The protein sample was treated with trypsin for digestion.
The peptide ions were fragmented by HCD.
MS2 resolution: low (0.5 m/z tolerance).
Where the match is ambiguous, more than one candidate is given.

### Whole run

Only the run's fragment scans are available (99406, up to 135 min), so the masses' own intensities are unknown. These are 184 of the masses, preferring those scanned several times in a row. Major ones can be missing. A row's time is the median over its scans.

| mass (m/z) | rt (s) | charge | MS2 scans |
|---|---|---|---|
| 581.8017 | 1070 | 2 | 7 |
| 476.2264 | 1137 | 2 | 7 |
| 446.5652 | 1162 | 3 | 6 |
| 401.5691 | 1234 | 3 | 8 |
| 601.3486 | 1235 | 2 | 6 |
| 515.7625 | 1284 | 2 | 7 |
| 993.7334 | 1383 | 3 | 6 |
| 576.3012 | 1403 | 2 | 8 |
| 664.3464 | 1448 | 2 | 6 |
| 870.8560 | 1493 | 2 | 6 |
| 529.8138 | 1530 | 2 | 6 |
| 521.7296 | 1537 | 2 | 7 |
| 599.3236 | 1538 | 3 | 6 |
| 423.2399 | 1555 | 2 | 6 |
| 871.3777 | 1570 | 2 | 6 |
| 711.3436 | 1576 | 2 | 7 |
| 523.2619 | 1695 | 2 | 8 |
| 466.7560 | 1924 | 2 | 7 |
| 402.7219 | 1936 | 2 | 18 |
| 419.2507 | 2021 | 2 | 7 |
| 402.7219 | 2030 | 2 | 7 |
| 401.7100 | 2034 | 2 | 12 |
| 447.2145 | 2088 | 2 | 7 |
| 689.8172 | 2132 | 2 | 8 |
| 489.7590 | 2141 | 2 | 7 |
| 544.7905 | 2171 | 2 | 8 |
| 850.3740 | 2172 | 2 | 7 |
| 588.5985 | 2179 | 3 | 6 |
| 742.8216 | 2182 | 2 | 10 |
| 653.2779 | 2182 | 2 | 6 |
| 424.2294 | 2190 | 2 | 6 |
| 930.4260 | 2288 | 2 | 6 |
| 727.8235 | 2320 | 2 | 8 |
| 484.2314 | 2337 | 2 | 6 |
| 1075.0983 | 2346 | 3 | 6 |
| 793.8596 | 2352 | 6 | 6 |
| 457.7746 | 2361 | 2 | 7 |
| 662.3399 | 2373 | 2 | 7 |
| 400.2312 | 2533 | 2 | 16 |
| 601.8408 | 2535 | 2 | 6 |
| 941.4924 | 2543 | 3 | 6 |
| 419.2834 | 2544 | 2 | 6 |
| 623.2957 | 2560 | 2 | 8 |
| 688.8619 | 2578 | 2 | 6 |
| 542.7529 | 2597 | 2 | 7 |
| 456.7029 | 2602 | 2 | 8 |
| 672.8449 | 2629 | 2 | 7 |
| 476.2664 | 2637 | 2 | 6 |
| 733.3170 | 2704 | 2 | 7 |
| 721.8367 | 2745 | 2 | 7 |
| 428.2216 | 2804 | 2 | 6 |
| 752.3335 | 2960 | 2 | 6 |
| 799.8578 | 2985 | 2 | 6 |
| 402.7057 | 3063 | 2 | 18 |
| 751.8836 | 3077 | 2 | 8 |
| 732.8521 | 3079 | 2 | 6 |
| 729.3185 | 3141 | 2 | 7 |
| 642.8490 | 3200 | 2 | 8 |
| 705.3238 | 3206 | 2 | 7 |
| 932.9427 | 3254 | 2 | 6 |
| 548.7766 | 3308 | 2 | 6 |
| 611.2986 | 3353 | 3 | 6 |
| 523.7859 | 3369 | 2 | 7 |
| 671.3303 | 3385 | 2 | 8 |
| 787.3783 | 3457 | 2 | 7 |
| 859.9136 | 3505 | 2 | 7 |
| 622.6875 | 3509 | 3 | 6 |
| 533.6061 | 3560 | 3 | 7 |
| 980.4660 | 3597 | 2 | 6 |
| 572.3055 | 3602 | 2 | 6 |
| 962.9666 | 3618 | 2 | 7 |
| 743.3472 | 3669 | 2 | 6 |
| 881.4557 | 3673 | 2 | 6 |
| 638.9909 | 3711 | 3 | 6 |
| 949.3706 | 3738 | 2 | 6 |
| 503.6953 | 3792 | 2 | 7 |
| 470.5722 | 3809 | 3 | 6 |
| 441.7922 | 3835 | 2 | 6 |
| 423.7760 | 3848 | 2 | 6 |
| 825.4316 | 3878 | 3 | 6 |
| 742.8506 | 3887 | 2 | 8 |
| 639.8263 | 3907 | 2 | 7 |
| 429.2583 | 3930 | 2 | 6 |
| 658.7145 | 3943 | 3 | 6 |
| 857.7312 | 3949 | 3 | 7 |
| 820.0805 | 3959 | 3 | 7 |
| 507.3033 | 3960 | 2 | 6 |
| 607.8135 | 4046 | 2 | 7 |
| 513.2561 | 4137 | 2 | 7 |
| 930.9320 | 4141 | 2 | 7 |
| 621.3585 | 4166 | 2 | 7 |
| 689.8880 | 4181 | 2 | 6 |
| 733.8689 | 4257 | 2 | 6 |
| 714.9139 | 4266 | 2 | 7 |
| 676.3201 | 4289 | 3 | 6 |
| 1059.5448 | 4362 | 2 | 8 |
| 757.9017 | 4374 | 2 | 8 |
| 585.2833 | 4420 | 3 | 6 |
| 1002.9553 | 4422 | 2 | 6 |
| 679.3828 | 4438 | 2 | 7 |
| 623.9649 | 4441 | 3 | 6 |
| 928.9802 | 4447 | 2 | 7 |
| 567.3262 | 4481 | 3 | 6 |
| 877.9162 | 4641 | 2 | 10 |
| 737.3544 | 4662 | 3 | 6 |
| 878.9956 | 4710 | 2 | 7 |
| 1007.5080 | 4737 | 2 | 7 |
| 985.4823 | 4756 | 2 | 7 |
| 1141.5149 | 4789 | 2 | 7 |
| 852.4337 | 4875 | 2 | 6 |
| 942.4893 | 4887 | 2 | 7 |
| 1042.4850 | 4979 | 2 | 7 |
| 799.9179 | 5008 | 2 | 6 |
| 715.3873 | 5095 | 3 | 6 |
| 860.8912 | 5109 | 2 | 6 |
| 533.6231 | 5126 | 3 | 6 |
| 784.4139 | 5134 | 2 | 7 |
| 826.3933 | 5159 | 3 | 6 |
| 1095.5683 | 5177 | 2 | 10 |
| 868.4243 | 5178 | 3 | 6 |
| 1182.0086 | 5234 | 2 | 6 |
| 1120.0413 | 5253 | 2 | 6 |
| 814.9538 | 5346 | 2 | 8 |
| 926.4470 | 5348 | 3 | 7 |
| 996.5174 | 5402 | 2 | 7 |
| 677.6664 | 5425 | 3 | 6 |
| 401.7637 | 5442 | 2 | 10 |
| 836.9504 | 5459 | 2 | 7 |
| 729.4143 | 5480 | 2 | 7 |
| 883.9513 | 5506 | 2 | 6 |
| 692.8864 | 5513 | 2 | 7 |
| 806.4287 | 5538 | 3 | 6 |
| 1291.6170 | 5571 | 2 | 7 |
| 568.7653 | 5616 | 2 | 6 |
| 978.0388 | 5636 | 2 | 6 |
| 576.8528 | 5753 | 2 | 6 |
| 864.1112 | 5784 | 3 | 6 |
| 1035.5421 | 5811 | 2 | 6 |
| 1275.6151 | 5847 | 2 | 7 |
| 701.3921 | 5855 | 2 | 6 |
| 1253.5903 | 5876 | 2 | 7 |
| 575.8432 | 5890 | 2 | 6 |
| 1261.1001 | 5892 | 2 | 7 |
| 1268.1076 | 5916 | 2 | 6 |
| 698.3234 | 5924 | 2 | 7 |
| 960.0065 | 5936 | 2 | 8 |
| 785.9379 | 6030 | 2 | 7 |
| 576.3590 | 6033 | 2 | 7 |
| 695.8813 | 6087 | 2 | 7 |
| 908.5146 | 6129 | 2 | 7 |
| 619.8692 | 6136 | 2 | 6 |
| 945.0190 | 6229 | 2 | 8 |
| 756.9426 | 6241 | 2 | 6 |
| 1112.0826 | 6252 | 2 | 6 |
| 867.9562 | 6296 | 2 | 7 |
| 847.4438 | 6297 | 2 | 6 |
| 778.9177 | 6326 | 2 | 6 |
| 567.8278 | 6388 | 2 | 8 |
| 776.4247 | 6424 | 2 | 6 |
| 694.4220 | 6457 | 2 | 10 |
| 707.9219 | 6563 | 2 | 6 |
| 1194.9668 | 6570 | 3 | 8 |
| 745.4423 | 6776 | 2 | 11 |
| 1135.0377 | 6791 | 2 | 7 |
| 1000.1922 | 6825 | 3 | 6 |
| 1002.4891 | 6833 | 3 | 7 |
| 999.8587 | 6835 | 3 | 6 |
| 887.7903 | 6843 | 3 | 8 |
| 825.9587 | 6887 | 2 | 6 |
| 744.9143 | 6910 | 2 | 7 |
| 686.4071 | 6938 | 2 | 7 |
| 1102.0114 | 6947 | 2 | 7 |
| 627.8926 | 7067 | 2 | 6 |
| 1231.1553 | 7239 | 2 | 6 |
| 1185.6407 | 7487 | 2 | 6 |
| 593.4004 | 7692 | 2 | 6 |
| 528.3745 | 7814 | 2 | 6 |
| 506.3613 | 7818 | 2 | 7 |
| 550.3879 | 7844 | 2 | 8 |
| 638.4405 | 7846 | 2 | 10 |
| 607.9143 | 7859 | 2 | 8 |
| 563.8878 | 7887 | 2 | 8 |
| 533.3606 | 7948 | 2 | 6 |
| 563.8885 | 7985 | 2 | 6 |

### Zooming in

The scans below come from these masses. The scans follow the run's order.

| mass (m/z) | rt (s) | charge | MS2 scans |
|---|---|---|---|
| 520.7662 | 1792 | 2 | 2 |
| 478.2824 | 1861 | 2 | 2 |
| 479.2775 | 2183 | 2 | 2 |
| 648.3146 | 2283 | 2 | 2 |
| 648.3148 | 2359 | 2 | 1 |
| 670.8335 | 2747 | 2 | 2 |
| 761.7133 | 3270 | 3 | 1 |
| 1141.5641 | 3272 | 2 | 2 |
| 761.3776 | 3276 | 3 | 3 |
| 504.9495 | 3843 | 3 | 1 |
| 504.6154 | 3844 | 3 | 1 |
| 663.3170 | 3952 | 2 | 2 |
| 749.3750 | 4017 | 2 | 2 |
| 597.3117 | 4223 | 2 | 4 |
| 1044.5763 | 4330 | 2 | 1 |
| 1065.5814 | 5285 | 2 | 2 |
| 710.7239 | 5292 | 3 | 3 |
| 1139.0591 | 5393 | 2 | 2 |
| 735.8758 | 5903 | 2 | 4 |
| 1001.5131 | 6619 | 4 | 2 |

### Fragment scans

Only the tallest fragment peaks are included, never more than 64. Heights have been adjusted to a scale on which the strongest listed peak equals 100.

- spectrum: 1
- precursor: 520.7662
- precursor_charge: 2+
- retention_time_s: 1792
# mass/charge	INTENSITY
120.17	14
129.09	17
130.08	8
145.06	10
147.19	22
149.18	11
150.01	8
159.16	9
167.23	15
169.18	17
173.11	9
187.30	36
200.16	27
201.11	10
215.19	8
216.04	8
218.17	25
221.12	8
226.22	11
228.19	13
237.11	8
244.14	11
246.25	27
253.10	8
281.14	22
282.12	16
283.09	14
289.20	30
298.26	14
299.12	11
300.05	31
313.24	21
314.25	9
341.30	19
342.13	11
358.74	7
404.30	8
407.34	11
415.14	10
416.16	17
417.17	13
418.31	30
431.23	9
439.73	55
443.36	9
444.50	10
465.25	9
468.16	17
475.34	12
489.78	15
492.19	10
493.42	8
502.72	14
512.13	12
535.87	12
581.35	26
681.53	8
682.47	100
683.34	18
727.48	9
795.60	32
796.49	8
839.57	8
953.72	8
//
Leading candidate: SGTLTYEAAK, 0.99
Peaks accounted for: 147.19 [y1 +K], 289.20 [y3 +AA], 418.31 [y4 +E], 581.35 [y5 +Y], 682.47 [y6 +T], 795.60 [y7 +L], 953.72 [y9 +GT], 145.06 [b2 +SG], 246.25 [b3 +T], 129.09 [y1-H2O], 200.16 [y2-H2O], 228.19 [b3-H2O], 341.30 [b4-H2O], 218.17 [y2 or a3], 512.13 [p-H2O++], 683.34 [y6 isotope], 796.49 [y7 isotope]

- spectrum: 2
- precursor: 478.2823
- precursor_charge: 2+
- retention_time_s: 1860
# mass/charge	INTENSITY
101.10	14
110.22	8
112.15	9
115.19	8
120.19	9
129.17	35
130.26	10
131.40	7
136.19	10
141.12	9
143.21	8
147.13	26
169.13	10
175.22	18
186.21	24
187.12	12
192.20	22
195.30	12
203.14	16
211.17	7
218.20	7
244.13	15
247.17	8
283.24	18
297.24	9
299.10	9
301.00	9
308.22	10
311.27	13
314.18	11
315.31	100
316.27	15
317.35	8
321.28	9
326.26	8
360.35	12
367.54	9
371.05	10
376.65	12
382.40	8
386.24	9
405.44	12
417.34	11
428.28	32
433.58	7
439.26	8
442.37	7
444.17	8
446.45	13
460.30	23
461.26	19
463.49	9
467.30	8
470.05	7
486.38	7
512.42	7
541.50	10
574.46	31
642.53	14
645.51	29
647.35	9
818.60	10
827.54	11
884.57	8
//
Leading candidate: AGGQTIIPAK, 0.99
Peaks accounted for: 147.13 [y1 +K], 218.20 [y2 +A], 315.31 [y3 +P], 428.28 [y4 +I], 541.50 [y5 +I], 642.53 [y6 +T], 827.54 [y8 +GQ], 884.57 [y9 +G], 129.17 [b2 +AG], 186.21 [b3 +G], 314.18 [b4 +Q], 101.10 [a2], 297.24 [b4-NH3 or y3-H2O]

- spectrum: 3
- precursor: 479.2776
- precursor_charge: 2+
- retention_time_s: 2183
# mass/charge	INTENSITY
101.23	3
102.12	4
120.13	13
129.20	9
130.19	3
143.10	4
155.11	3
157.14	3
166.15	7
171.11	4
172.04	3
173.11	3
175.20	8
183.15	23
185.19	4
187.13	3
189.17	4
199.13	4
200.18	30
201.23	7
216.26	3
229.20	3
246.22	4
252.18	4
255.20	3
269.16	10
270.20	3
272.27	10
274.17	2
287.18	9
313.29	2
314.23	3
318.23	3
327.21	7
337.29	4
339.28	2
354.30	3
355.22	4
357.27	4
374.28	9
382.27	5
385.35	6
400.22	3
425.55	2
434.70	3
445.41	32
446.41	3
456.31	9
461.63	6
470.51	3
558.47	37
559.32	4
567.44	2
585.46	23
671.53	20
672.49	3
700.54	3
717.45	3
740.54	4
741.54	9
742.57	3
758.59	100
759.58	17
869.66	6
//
Leading candidate: AQSLLAQAR, 0.99
Peaks accounted for: 175.20 [y1 +R], 246.22 [y2 +A], 374.28 [y3 +Q], 445.41 [y4 +A], 558.47 [y5 +L], 671.53 [y6 +L], 758.59 [y7 +S], 200.18 [b2 +AQ], 287.18 [b3 +S], 400.22 [b4 +L], 229.20 [y2-NH3], 357.27 [y3-NH3], 740.54 [y7-H2O], 741.54 [y7-NH3], 869.66 [y8-NH3], 183.15 [b2-NH3], 269.16 [b3-H2O], 382.27 [b4-H2O], 567.44 [b6-NH3], 446.41 [y4 isotope], 559.32 [y5 isotope], 672.49 [y6 isotope], 742.57 [y7-NH3 isotope], 759.58 [y7 isotope]

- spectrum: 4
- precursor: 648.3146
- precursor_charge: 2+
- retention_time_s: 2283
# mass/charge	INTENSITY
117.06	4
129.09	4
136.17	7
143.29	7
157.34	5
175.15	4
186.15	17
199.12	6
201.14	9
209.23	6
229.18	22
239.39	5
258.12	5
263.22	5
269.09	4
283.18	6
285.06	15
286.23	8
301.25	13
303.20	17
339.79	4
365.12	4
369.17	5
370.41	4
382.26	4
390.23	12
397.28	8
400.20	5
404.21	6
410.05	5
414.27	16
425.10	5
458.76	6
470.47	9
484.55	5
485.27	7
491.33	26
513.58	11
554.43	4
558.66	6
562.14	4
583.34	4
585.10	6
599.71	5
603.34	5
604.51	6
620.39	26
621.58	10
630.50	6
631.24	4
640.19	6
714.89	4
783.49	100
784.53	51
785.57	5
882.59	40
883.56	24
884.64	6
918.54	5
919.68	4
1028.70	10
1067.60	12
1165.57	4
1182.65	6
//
Leading candidate: LN(deam)GQVYETSAGR, 0.98
Peaks accounted for: 175.15 [y1 +R], 303.20 [y3 +AG], 390.23 [y4 +S], 491.33 [y5 +T], 620.39 [y6 +E], 783.49 [y7 +Y], 882.59 [y8 +V], 1067.60 [y10 +GQ], 1182.65 [y11 +N(deam)], 229.18 [b2 +LN(deam)], 414.27 [b4 +GQ], 603.34 [y6-NH3], 1165.57 [y11-NH3], 269.09 [b3-NH3], 397.28 [b4-NH3], 201.14 [a2], 485.27 [a5], 136.17 [immonium Y], 621.58 [y6 isotope], 784.53 [y7 isotope], 883.56 [y8 isotope]

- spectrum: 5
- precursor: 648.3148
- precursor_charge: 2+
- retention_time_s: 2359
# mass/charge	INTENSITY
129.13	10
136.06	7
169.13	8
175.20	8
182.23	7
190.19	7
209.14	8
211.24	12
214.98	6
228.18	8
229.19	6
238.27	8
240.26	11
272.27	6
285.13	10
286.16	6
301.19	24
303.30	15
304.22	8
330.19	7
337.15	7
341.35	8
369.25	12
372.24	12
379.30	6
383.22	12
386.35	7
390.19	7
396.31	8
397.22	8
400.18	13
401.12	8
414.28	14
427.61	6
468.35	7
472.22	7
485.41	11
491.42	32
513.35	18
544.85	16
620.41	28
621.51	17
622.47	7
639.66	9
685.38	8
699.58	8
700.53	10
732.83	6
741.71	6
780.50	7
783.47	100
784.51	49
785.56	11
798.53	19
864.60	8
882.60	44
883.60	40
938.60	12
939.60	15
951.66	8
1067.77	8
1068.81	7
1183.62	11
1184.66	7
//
Same precursor as scan 4. The peaks in common include scan 4's b4, y1, y3, y4, y5, y6, y7 and y8.
Leading candidate: LN(deam)GQVYETSAGR, 0.90; LNGQ(deam)VYETSAGR, 0.10
Fragments explained for the leading candidate: 175.20 [y1 +R], 303.30 [y3 +AG], 390.19 [y4 +S], 491.42 [y5 +T], 620.41 [y6 +E], 783.47 [y7 +Y], 882.60 [y8 +V], 229.19 [b2 +LN(deam)], 414.28 [b4 +GQ], 513.35 [b5 +V], 372.24 [y4-H2O], 864.60 [y8-H2O], 211.24 [b2-H2O], 396.31 [b4-H2O], 386.35 [a4], 485.41 [a5], 639.66 [p-H2O++], 136.06 [immonium Y], 784.51 [y7 isotope]

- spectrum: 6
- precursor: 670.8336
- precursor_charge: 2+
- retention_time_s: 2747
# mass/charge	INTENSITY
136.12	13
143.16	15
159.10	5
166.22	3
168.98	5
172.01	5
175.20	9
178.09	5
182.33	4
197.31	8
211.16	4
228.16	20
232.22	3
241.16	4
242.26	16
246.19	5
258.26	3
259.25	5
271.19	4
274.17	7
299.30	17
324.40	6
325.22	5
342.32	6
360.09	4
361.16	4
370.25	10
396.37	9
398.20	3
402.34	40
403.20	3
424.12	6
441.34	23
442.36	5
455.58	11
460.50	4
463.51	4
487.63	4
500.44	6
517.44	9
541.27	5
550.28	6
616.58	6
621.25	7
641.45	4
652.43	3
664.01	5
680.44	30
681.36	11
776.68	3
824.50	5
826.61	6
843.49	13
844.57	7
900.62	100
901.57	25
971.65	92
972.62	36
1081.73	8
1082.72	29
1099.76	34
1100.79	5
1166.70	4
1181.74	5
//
Leading candidate: AAVQAGYYDGAVR, 0.99
Peaks accounted for: 175.20 [y1 +R], 274.17 [y2 +V], 402.34 [y4 +GA], 517.44 [y5 +D], 680.44 [y6 +Y], 843.49 [y7 +Y], 900.62 [y8 +G], 971.65 [y9 +A], 1099.76 [y10 +Q], 143.16 [b2 +AA], 242.26 [b3 +V], 370.25 [b4 +Q], 441.34 [b5 +A], 824.50 [b8 +GYY], 1166.70 [b12], 1181.74 [y11-NH3], 342.32 [a4], 136.12 [immonium Y], 403.20 [y4 isotope], 442.36 [b5 isotope], 681.36 [y6 isotope], 844.57 [y7 isotope], 901.57 [y8 isotope], 972.62 [y9 isotope], 1100.79 [y10 isotope]

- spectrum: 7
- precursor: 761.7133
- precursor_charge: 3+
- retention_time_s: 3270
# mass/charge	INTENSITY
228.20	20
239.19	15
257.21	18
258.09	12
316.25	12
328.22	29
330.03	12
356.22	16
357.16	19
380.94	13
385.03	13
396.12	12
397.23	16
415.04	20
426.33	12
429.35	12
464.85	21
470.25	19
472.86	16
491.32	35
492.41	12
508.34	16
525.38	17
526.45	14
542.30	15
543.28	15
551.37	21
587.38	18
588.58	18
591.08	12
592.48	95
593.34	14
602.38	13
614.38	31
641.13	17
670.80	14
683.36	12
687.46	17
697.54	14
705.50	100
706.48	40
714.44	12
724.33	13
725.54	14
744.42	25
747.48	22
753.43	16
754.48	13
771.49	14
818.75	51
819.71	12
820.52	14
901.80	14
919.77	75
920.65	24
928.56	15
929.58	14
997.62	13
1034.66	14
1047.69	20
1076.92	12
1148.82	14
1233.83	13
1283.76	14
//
Leading candidate: AANASQASSSASTTQTILTGGTTR via the M+1 peak, 0.99
Peaks accounted for: 491.32 [y5], 592.48 [y6 +T], 705.50 [y7 +L], 818.75 [y8 +I], 919.77 [y9 +T], 1047.69 [y10 +Q], 1148.82 [y11 +T], 257.21 [b3 +AAN], 328.22 [b4 +A], 614.38 [b7 +SQA], 687.46 [y7-H2O], 239.19 [b3-H2O], 397.23 [b5-H2O], 525.38 [b6-H2O], 683.36 [b8-H2O], 508.34 [b12-H2O++], 492.41 [y5 isotope], 593.34 [y6 isotope], 706.48 [y7 isotope], 819.71 [y8 isotope], 920.65 [y9 isotope]

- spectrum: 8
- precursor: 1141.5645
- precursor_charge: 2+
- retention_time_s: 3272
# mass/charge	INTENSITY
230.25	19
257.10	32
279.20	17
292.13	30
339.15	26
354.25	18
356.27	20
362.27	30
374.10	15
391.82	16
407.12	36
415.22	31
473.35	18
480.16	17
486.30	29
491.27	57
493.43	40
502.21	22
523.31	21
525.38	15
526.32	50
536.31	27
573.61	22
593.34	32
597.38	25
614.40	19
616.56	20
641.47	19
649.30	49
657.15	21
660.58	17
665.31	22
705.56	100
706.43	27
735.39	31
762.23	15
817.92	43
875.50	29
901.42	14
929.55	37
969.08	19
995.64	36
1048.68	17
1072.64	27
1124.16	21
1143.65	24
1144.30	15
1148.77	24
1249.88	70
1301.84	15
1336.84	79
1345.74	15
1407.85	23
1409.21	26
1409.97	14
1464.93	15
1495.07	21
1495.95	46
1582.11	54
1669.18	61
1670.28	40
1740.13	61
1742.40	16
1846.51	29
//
Leading candidate: AANASQASSSASTTQTILTGGTTR, 0.99
Peaks accounted for: 491.27 [y5], 705.56 [y7 +LT], 1148.77 [y11], 1249.88 [y12 +T], 1336.84 [y13 +S], 1407.85 [y14 +A], 1495.07 [y15 +S], 1582.11 [y16 +S], 1669.18 [y17 +S], 1740.13 [y18 +A], 257.10 [b3 +AAN], 415.22 [b5 +AS], 614.40 [b7 +QA], 875.50 [b10 +SSS], 1464.93 [b16], 473.35 [y5-H2O], 616.56 [y12-H2O++], 525.38 [b6-H2O], 526.32 [b6-NH3], 597.38 [b7-NH3], 929.55 [b11-NH3], 1345.74 [b15-H2O], 706.43 [y7 isotope], 1670.28 [y17 isotope]

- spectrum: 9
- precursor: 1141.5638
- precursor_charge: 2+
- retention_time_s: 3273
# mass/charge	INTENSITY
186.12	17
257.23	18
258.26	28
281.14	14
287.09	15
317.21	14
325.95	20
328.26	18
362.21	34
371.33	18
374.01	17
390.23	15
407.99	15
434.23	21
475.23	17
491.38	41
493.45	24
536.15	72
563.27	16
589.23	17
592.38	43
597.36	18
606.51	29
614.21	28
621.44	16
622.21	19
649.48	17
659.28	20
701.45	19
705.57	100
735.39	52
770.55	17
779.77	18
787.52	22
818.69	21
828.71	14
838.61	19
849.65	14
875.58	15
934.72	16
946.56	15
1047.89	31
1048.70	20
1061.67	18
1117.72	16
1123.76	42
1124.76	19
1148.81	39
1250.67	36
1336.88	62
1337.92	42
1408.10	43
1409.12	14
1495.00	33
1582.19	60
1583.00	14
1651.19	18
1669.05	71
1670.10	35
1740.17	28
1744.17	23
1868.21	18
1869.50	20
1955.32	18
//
The same precursor as scan 8 and at about the same time. Shared peaks include scan 8's y7, y11, y13, y14, y15, y16, y17 and y18.
Leading candidate: AANASQASSSASTTQTILTGGTTR, 0.99
Peaks accounted for: 434.23 [y4], 491.38 [y5 +G], 592.38 [y6 +T], 705.57 [y7 +L], 818.69 [y8 +I], 1047.89 [y10 +QT], 1148.81 [y11 +T], 1336.88 [y13 +ST], 1408.10 [y14 +A], 1495.00 [y15 +S], 1582.19 [y16 +S], 1669.05 [y17 +S], 1740.17 [y18 +A], 1868.21 [y19 +Q], 934.72 [y19++], 1955.32 [y20 +S], 257.23 [b3 +AAN], 328.26 [b4 +A], 614.21 [b7 +SQA], 701.45 [b8 +S], 875.58 [b10 +SS], 946.56 [b11 +A], 258.26 [y2-H2O], 597.36 [b7-NH3], 770.55 [b9-H2O], 1117.72 [b13-NH3], 1048.70 [y10 isotope], 1337.92 [y13 isotope], 1409.12 [y14 isotope], 1583.00 [y16 isotope], 1670.10 [y17 isotope]

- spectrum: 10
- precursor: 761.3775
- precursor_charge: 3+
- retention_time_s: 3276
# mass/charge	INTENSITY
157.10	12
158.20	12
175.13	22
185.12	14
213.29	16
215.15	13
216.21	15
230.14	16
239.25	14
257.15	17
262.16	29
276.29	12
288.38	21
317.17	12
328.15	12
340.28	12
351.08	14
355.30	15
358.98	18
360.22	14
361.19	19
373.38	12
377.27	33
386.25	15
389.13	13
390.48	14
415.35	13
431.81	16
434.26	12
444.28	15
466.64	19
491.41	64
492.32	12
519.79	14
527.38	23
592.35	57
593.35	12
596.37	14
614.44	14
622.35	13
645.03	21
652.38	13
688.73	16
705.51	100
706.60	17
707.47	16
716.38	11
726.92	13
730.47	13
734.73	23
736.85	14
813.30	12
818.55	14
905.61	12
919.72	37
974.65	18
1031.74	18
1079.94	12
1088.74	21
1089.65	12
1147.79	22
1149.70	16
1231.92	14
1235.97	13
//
The same neutral mass as scan 9, at another charge and at about the same time. The peaks in common include that scan's b3, b4, b7, y4, y5, y6, y7 and y8.
Leading candidate: AANASQASSSASTTQTILTGGTTR, 0.99
Peaks accounted for: 175.13 [y1 +R], 276.29 [y2 +T], 377.27 [y3 +T], 434.26 [y4 +G], 491.41 [y5 +G], 592.35 [y6 +T], 705.51 [y7 +L], 818.55 [y8 +I], 919.72 [y9 +T], 257.15 [b3 +AAN], 328.15 [b4 +A], 415.35 [b5 +S], 614.44 [b7 +QA], 596.37 [b7-H2O], 492.32 [y5 isotope], 593.35 [y6 isotope], 706.60 [y7 isotope]

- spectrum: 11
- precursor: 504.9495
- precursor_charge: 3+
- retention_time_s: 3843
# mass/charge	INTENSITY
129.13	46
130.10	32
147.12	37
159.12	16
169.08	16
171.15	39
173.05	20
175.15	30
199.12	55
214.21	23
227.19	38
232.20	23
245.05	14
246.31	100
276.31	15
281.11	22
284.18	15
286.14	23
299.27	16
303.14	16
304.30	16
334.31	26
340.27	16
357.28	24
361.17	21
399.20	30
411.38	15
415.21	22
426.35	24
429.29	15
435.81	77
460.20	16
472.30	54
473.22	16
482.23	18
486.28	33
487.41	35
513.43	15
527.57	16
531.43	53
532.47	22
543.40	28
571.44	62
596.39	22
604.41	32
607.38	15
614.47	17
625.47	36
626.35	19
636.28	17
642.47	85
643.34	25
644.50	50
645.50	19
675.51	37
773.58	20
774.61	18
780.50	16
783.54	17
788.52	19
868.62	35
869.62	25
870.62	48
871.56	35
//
Leading candidate: KVEDVAPELGLDVK via the M+1 peak, 0.99
Peaks accounted for: 147.12 [y1 +K], 246.31 [y2 +V], 531.43 [y5 +GLD], 644.50 [y6 +L], 773.58 [y7 +E], 870.62 [y8 +P], 435.81 [y8++], 357.28 [b3 +KVE], 472.30 [b4 +D], 571.44 [b5 +V], 642.47 [b6 +A], 868.62 [b8 +PE], 513.43 [y5-H2O], 340.27 [b3-NH3], 543.40 [a5], 614.47 [a6], 361.17 [y3 or b7-H2O++], 473.22 [b4 isotope], 532.47 [y5 isotope], 643.34 [b6 isotope], 645.50 [y6 isotope]

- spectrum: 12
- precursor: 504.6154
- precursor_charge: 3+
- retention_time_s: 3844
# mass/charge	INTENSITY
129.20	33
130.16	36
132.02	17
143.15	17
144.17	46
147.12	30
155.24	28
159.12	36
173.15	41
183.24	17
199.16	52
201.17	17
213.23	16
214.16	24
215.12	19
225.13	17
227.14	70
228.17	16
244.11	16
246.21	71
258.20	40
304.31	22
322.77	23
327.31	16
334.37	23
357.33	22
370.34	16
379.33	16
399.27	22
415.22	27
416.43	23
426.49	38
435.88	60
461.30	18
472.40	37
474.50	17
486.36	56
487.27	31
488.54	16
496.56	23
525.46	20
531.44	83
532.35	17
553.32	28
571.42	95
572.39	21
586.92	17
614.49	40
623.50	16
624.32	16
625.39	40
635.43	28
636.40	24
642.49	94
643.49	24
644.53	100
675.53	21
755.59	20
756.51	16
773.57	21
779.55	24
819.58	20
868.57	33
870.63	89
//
Leading candidate: KVEDVAPELGLDVK, 0.99
Peaks accounted for: 147.12 [y1 +K], 246.21 [y2 +V], 474.50 [y4 +LD], 531.44 [y5 +G], 644.53 [y6 +L], 773.57 [y7 +E], 870.63 [y8 +P], 435.88 [y8++], 357.33 [b3 +KVE], 472.40 [b4 +D], 571.42 [b5 +V], 642.49 [b6 +A], 370.34 [b7++ +P], 868.57 [b8 +E], 129.20 [y1-H2O], 755.59 [y7-H2O], 532.35 [y5 isotope], 572.39 [b5 isotope], 643.49 [b6 isotope]

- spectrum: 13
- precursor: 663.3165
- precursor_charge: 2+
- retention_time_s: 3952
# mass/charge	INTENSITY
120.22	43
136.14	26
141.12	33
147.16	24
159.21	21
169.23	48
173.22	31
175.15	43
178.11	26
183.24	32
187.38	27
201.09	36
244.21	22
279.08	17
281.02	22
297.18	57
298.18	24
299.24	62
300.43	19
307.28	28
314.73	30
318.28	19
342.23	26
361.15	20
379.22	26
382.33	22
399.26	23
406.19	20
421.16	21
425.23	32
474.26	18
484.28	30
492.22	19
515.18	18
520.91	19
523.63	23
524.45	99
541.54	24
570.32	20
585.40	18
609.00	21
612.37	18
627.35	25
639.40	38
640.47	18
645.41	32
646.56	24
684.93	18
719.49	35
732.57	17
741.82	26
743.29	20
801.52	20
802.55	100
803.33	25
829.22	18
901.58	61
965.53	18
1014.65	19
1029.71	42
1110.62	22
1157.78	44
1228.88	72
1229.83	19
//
Leading candidate: PAQQVYDYWR, 0.99
Peaks accounted for: 175.15 [y1 +R], 639.40 [y4 +DYW], 802.55 [y5 +Y], 901.58 [y6 +V], 1029.71 [y7 +Q], 1157.78 [y8 +Q], 1228.88 [y9 +A], 169.23 [b2 +PA], 297.18 [b3 +Q], 425.23 [b4 +Q], 965.53 [b8], 141.12 [a2], 524.45 [y3 or b5], 136.14 [immonium Y], 159.21 [immonium W], 640.47 [y4 isotope], 1229.83 [y9 isotope]

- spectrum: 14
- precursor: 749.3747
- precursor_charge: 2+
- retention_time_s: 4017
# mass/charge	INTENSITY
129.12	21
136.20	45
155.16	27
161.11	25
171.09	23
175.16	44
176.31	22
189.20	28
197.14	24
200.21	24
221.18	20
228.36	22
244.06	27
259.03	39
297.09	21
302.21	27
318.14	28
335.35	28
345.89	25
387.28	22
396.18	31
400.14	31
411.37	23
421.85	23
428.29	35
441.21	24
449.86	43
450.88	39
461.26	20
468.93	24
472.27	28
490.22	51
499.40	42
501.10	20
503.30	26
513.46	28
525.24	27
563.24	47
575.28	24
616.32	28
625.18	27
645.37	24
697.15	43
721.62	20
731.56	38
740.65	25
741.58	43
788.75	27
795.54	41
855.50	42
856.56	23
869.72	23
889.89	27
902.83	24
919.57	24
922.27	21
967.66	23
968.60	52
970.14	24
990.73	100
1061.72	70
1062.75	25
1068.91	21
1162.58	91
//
Leading candidate: TSFTAAEQVIDTSK, 0.99
Peaks accounted for: 335.35 [y3 +TSK], 563.24 [y5 +ID], 396.18 [y7++ +QV], 919.57 [y8 +E], 990.73 [y9 +A], 1061.72 [y10 +A], 1162.58 [y11 +T], 189.20 [b2 +TS], 129.12 [y1-H2O], 645.37 [y6-NH3], 171.09 [b2-H2O], 490.22 [b5-H2O], 161.11 [a2], 318.14 [b3-H2O or y3-NH3], 740.65 [p-H2O++], 1062.75 [y10 isotope]

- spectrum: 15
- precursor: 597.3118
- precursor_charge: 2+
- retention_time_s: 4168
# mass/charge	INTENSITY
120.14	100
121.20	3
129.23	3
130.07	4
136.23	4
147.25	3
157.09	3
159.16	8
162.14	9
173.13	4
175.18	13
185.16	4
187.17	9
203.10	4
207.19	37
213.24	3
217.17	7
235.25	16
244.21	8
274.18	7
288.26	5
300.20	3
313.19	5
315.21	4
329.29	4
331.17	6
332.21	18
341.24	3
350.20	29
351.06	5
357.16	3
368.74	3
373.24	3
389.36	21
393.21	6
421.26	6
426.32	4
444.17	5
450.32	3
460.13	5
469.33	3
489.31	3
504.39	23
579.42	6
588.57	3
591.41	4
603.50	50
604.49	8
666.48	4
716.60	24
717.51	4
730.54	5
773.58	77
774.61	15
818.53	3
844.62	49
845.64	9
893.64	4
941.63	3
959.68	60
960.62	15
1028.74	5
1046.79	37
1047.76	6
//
Leading candidate: FSDAGLVDTIR, 0.99
Peaks accounted for: 175.18 [y1 +R], 288.26 [y2 +I], 389.36 [y3 +T], 504.39 [y4 +D], 603.50 [y5 +V], 716.60 [y6 +L], 773.58 [y7 +G], 844.62 [y8 +A], 959.68 [y9 +D], 1046.79 [y10 +S], 235.25 [b2 +FS], 350.20 [b3 +D], 421.26 [b4 +A], 591.41 [b6 +GL], 941.63 [y9-H2O], 1028.74 [y10-H2O], 217.17 [b2-H2O], 332.21 [b3-H2O], 207.19 [a2], 393.21 [a4], 450.32 [a5], 588.57 [p-H2O++], 351.06 [b3 isotope], 604.49 [y5 isotope], 717.51 [y6 isotope], 774.61 [y7 isotope], 845.64 [y8 isotope], 960.62 [y9 isotope], 1047.76 [y10 isotope]

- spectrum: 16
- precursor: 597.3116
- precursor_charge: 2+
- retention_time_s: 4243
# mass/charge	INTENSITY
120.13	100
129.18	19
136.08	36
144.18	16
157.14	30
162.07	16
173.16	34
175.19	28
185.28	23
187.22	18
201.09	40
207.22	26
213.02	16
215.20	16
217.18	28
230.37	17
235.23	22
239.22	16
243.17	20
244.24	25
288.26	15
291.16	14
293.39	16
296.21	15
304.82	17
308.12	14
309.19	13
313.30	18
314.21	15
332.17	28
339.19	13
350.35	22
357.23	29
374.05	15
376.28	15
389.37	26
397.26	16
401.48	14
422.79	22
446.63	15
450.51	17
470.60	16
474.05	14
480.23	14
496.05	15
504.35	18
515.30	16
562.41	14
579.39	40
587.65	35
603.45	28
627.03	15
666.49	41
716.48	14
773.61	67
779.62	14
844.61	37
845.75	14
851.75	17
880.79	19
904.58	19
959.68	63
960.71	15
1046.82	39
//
Same precursor as scan 15. Recurring here: that scan's y3, y4, y5, y6, y7, y8, y9 and y10.
Leading candidate: FSDAGLVDTIR, 0.99
Peaks accounted for: 175.19 [y1 +R], 288.26 [y2 +I], 389.37 [y3 +T], 504.35 [y4 +D], 603.45 [y5 +V], 716.48 [y6 +L], 773.61 [y7 +G], 844.61 [y8 +A], 959.68 [y9 +D], 1046.82 [y10 +S], 235.23 [b2 +FS], 350.35 [b3 +D], 157.14 [y1-H2O], 217.18 [b2-H2O], 332.17 [b3-H2O], 207.22 [a2], 845.75 [y8 isotope], 960.71 [y9 isotope]

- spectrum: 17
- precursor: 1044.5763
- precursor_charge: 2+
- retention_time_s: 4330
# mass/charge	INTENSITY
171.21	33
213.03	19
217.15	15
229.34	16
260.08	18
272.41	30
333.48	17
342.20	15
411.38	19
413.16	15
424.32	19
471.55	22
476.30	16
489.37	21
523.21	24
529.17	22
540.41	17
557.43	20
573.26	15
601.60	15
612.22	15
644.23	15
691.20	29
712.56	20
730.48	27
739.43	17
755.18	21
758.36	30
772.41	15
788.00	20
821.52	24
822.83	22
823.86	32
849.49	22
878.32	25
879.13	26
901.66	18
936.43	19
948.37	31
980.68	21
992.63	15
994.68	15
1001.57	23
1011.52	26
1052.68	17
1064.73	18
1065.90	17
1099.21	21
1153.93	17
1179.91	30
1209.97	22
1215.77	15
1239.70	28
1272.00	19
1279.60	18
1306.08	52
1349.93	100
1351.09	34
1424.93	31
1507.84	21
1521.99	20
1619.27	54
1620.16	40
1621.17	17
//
Leading candidate: TTGPIPTAPVTTGAPLGAAAAPR, 0.90
Peaks accounted for: 272.41 [y2 +PR], 823.86 [y9], 1052.68 [y12 +TGA], 1153.93 [y13 +T], 1349.93 [y15 +PV], 1521.99 [y17 +TA], 1619.27 [y18 +P], 739.43 [b8], 1351.09 [y15 isotope], 1620.16 [y18 isotope]

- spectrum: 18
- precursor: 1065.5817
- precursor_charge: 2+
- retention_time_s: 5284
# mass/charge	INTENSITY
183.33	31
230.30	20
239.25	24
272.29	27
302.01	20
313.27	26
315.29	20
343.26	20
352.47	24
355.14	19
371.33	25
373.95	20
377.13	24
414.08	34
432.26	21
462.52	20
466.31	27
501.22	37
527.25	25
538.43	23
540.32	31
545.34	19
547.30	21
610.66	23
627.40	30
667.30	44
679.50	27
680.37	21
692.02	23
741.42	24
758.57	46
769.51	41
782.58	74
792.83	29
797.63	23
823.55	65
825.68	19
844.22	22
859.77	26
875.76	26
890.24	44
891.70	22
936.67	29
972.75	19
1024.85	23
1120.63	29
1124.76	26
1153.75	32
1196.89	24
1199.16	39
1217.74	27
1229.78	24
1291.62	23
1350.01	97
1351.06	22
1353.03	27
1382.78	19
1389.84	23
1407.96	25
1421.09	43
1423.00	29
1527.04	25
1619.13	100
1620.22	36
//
Relative to scan 17, the neutral mass is about 42.01 Da heavier. Recurring here: scan 17's y2, y9, y13, y15 and y18.
Leading candidate: (ac)-TTGPIPTAPVTTGAPLGAAAAPR, 0.90
Peaks accounted for: 272.29 [y2 +PR], 343.26 [y3 +A], 414.08 [y4 +A], 823.55 [y9], 527.25 [y12++ +TGA], 1153.75 [y13 +T], 1350.01 [y15 +PV], 1421.09 [y16 +A], 1619.13 [y18 +PT], 538.43 [y6-H2O], 371.33 [a4], 1351.06 [y15 isotope], 1620.22 [y18 isotope]

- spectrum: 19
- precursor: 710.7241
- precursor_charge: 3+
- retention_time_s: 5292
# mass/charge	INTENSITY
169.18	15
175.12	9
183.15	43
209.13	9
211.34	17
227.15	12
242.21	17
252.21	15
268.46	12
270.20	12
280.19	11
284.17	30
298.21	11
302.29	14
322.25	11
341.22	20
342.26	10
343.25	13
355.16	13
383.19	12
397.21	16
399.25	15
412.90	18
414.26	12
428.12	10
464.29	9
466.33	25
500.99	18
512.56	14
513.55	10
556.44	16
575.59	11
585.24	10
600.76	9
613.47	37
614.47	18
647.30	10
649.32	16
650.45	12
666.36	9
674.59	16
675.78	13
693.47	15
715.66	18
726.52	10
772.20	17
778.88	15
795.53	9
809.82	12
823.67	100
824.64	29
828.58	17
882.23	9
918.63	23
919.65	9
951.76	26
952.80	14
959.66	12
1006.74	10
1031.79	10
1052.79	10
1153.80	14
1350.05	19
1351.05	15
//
The same neutral mass as scan 18, in a different charge state and at about the same time. Recurring here: that scan's y3, y4, y13 and y15.
Leading candidate: (ac)-TTGPIPTAPVTTGAPLGAAAAPR, 0.99
Peaks accounted for: 175.12 [y1 +R], 343.25 [y3 +AP], 414.26 [y4 +A], 556.44 [y6 +AA], 613.47 [y7 +G], 726.52 [y8 +L], 951.76 [y11 +GAP], 1052.79 [y12 +T], 1153.80 [y13 +T], 1350.05 [y15 +PV], 302.29 [b3 +(ac)-TTG], 399.25 [b4 +P], 512.56 [b5 +I], 227.15 [b2-H2O], 284.17 [b3-H2O], 959.66 [b10-H2O], 823.67 [y9 or b18++], 614.47 [y7 isotope], 952.80 [y11 isotope], 1351.05 [y15 isotope]

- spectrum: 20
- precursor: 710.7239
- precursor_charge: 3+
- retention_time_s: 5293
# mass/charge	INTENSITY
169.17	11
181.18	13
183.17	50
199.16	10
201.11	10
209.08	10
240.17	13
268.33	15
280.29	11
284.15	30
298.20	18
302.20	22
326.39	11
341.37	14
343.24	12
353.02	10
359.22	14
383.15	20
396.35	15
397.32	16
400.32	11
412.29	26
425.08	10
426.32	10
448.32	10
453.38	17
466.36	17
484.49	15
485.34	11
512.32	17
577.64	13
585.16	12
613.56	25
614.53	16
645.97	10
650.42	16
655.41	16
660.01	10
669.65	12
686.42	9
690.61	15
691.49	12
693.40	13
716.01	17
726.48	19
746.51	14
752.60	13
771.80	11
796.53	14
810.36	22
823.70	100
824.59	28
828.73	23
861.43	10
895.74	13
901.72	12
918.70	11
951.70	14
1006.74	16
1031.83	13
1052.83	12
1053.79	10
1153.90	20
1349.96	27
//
The same precursor as scan 19 and at about the same time. The peaks in common include that scan's b5, y3, y7, y8, y11, y12, y13 and y15.
Leading candidate: (ac)-TTGPIPTAPVTTGAPLGAAAAPR, 0.98
Peaks accounted for: 343.24 [y3 +APR], 613.56 [y7], 726.48 [y8 +L], 823.70 [y9 +P], 951.70 [y11 +GA], 1052.83 [y12 +T], 1153.90 [y13 +T], 577.64 [y13++], 1349.96 [y15 +PV], 810.36 [y18++ +PTA], 302.20 [b3 +(ac)-TTG], 512.32 [b5 +PI], 326.39 [y3-NH3], 396.35 [y4-H2O], 397.32 [y4-NH3], 284.15 [b3-H2O], 484.49 [a5], 824.59 [y9 isotope], 1053.79 [y12 isotope]

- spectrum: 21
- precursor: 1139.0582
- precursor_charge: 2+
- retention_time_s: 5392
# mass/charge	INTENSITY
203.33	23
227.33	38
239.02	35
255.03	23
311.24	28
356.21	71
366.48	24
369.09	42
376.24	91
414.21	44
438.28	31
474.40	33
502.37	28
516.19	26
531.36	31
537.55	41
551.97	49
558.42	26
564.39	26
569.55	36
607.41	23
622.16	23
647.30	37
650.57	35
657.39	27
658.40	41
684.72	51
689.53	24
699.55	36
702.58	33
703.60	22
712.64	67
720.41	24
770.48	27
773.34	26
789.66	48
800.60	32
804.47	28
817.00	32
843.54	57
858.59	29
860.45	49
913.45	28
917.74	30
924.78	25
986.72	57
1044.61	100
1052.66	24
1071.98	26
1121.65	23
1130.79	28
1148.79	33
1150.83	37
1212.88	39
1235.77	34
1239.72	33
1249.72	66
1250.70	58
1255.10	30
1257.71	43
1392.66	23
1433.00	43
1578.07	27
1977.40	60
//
Leading candidate: NDANGDIQTVVLNNYDLTAAR, 0.90
Peaks accounted for: 531.36 [y5], 1150.83 [y10], 1249.72 [y11 +V], 1578.07 [y14 +QTV], 789.66 [y14++], 1977.40 [y18], 1250.70 [y11 isotope]

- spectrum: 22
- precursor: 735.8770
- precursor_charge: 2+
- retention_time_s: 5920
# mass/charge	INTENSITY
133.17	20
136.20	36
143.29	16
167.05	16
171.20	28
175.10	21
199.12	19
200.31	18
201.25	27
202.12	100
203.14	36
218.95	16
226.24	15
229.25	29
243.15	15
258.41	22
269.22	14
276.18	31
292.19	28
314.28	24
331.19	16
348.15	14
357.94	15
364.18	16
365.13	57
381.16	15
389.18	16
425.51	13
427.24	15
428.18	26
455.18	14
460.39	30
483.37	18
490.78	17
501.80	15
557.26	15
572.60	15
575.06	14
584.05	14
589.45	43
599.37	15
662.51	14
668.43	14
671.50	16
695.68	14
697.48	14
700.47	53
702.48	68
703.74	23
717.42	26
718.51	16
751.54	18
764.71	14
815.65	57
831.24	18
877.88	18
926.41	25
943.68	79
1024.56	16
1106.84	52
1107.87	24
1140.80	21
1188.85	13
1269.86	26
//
Leading candidate: SNYYQILEAIEK, 0.99
Peaks accounted for: 276.18 [y2 +EK], 389.18 [y3 +I], 460.39 [y4 +A], 589.45 [y5 +E], 702.48 [y6 +L], 815.65 [y7 +I], 943.68 [y8 +Q], 1106.84 [y9 +Y], 1269.86 [y10 +Y], 202.12 [b2 +SN], 365.13 [b3 +Y], 348.15 [b3-NH3], 751.54 [b6-H2O], 136.20 [immonium Y], 1107.87 [y9 isotope]

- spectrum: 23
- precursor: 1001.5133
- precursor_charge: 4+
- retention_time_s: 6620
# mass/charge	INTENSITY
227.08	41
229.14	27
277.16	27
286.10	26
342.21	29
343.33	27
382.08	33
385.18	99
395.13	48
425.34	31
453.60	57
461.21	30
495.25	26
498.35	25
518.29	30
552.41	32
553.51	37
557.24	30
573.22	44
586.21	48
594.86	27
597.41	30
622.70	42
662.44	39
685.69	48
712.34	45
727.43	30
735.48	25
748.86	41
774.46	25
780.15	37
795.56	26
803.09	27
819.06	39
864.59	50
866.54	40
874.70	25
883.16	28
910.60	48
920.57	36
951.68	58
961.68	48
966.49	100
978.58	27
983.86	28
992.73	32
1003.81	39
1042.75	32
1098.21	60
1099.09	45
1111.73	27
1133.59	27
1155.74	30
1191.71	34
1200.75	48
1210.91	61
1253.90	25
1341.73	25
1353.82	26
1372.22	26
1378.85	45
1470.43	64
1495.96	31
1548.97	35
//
Leading candidate: VEGVIPLNQLGEEPVTLEQAQEM(ox)YKPGDAIEAYVVR via the M+2 peak, 0.80; VEGVIPLNQLGEEPVTLEQAQEMYKP(ox)GDAIEAYVVR via the M+2 peak, 0.05
Fragments explained for the leading candidate: 425.34 [y7++], 920.57 [y8 +A], 978.58 [y17++], 1042.75 [y18++ +Q], 229.14 [b2 +VE], 286.10 [b3 +G], 385.18 [b4 +V], 498.35 [b5 +I], 1378.85 [b13], 518.29 [y4-H2O or y9++]

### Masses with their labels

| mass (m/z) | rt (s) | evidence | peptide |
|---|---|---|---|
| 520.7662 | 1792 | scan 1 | SGTLTYEAAK |
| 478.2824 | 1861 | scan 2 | AGGQTIIPAK |
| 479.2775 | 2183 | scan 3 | AQSLLAQAR |
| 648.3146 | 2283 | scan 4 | LN(deam)GQVYETSAGR |
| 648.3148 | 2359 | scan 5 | LN(deam)GQVYETSAGR (site uncertain) |
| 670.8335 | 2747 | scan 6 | AAVQAGYYDGAVR |
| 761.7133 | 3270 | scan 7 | AANASQASSSASTTQTILTGGTTR via the M+1 peak |
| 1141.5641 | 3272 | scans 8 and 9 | AANASQASSSASTTQTILTGGTTR |
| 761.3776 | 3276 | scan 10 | AANASQASSSASTTQTILTGGTTR |
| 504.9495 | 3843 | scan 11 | KVEDVAPELGLDVK via the M+1 peak |
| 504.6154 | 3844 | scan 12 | KVEDVAPELGLDVK |
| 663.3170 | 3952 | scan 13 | PAQQVYDYWR |
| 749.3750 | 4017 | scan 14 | TSFTAAEQVIDTSK |
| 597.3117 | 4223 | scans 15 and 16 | FSDAGLVDTIR |
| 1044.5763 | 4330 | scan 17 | TTGPIPTAPVTTGAPLGAAAAPR |
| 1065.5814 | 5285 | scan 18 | (ac)-TTGPIPTAPVTTGAPLGAAAAPR |
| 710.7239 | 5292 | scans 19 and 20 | (ac)-TTGPIPTAPVTTGAPLGAAAAPR |
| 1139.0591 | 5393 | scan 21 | NDANGDIQTVVLNNYDLTAAR |
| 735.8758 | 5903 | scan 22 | SNYYQILEAIEK |
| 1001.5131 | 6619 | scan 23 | VEGVIPLNQLGEEPVTLEQAQEM(ox)YKPGDAIEAYVVR via the M+2 peak (site uncertain) |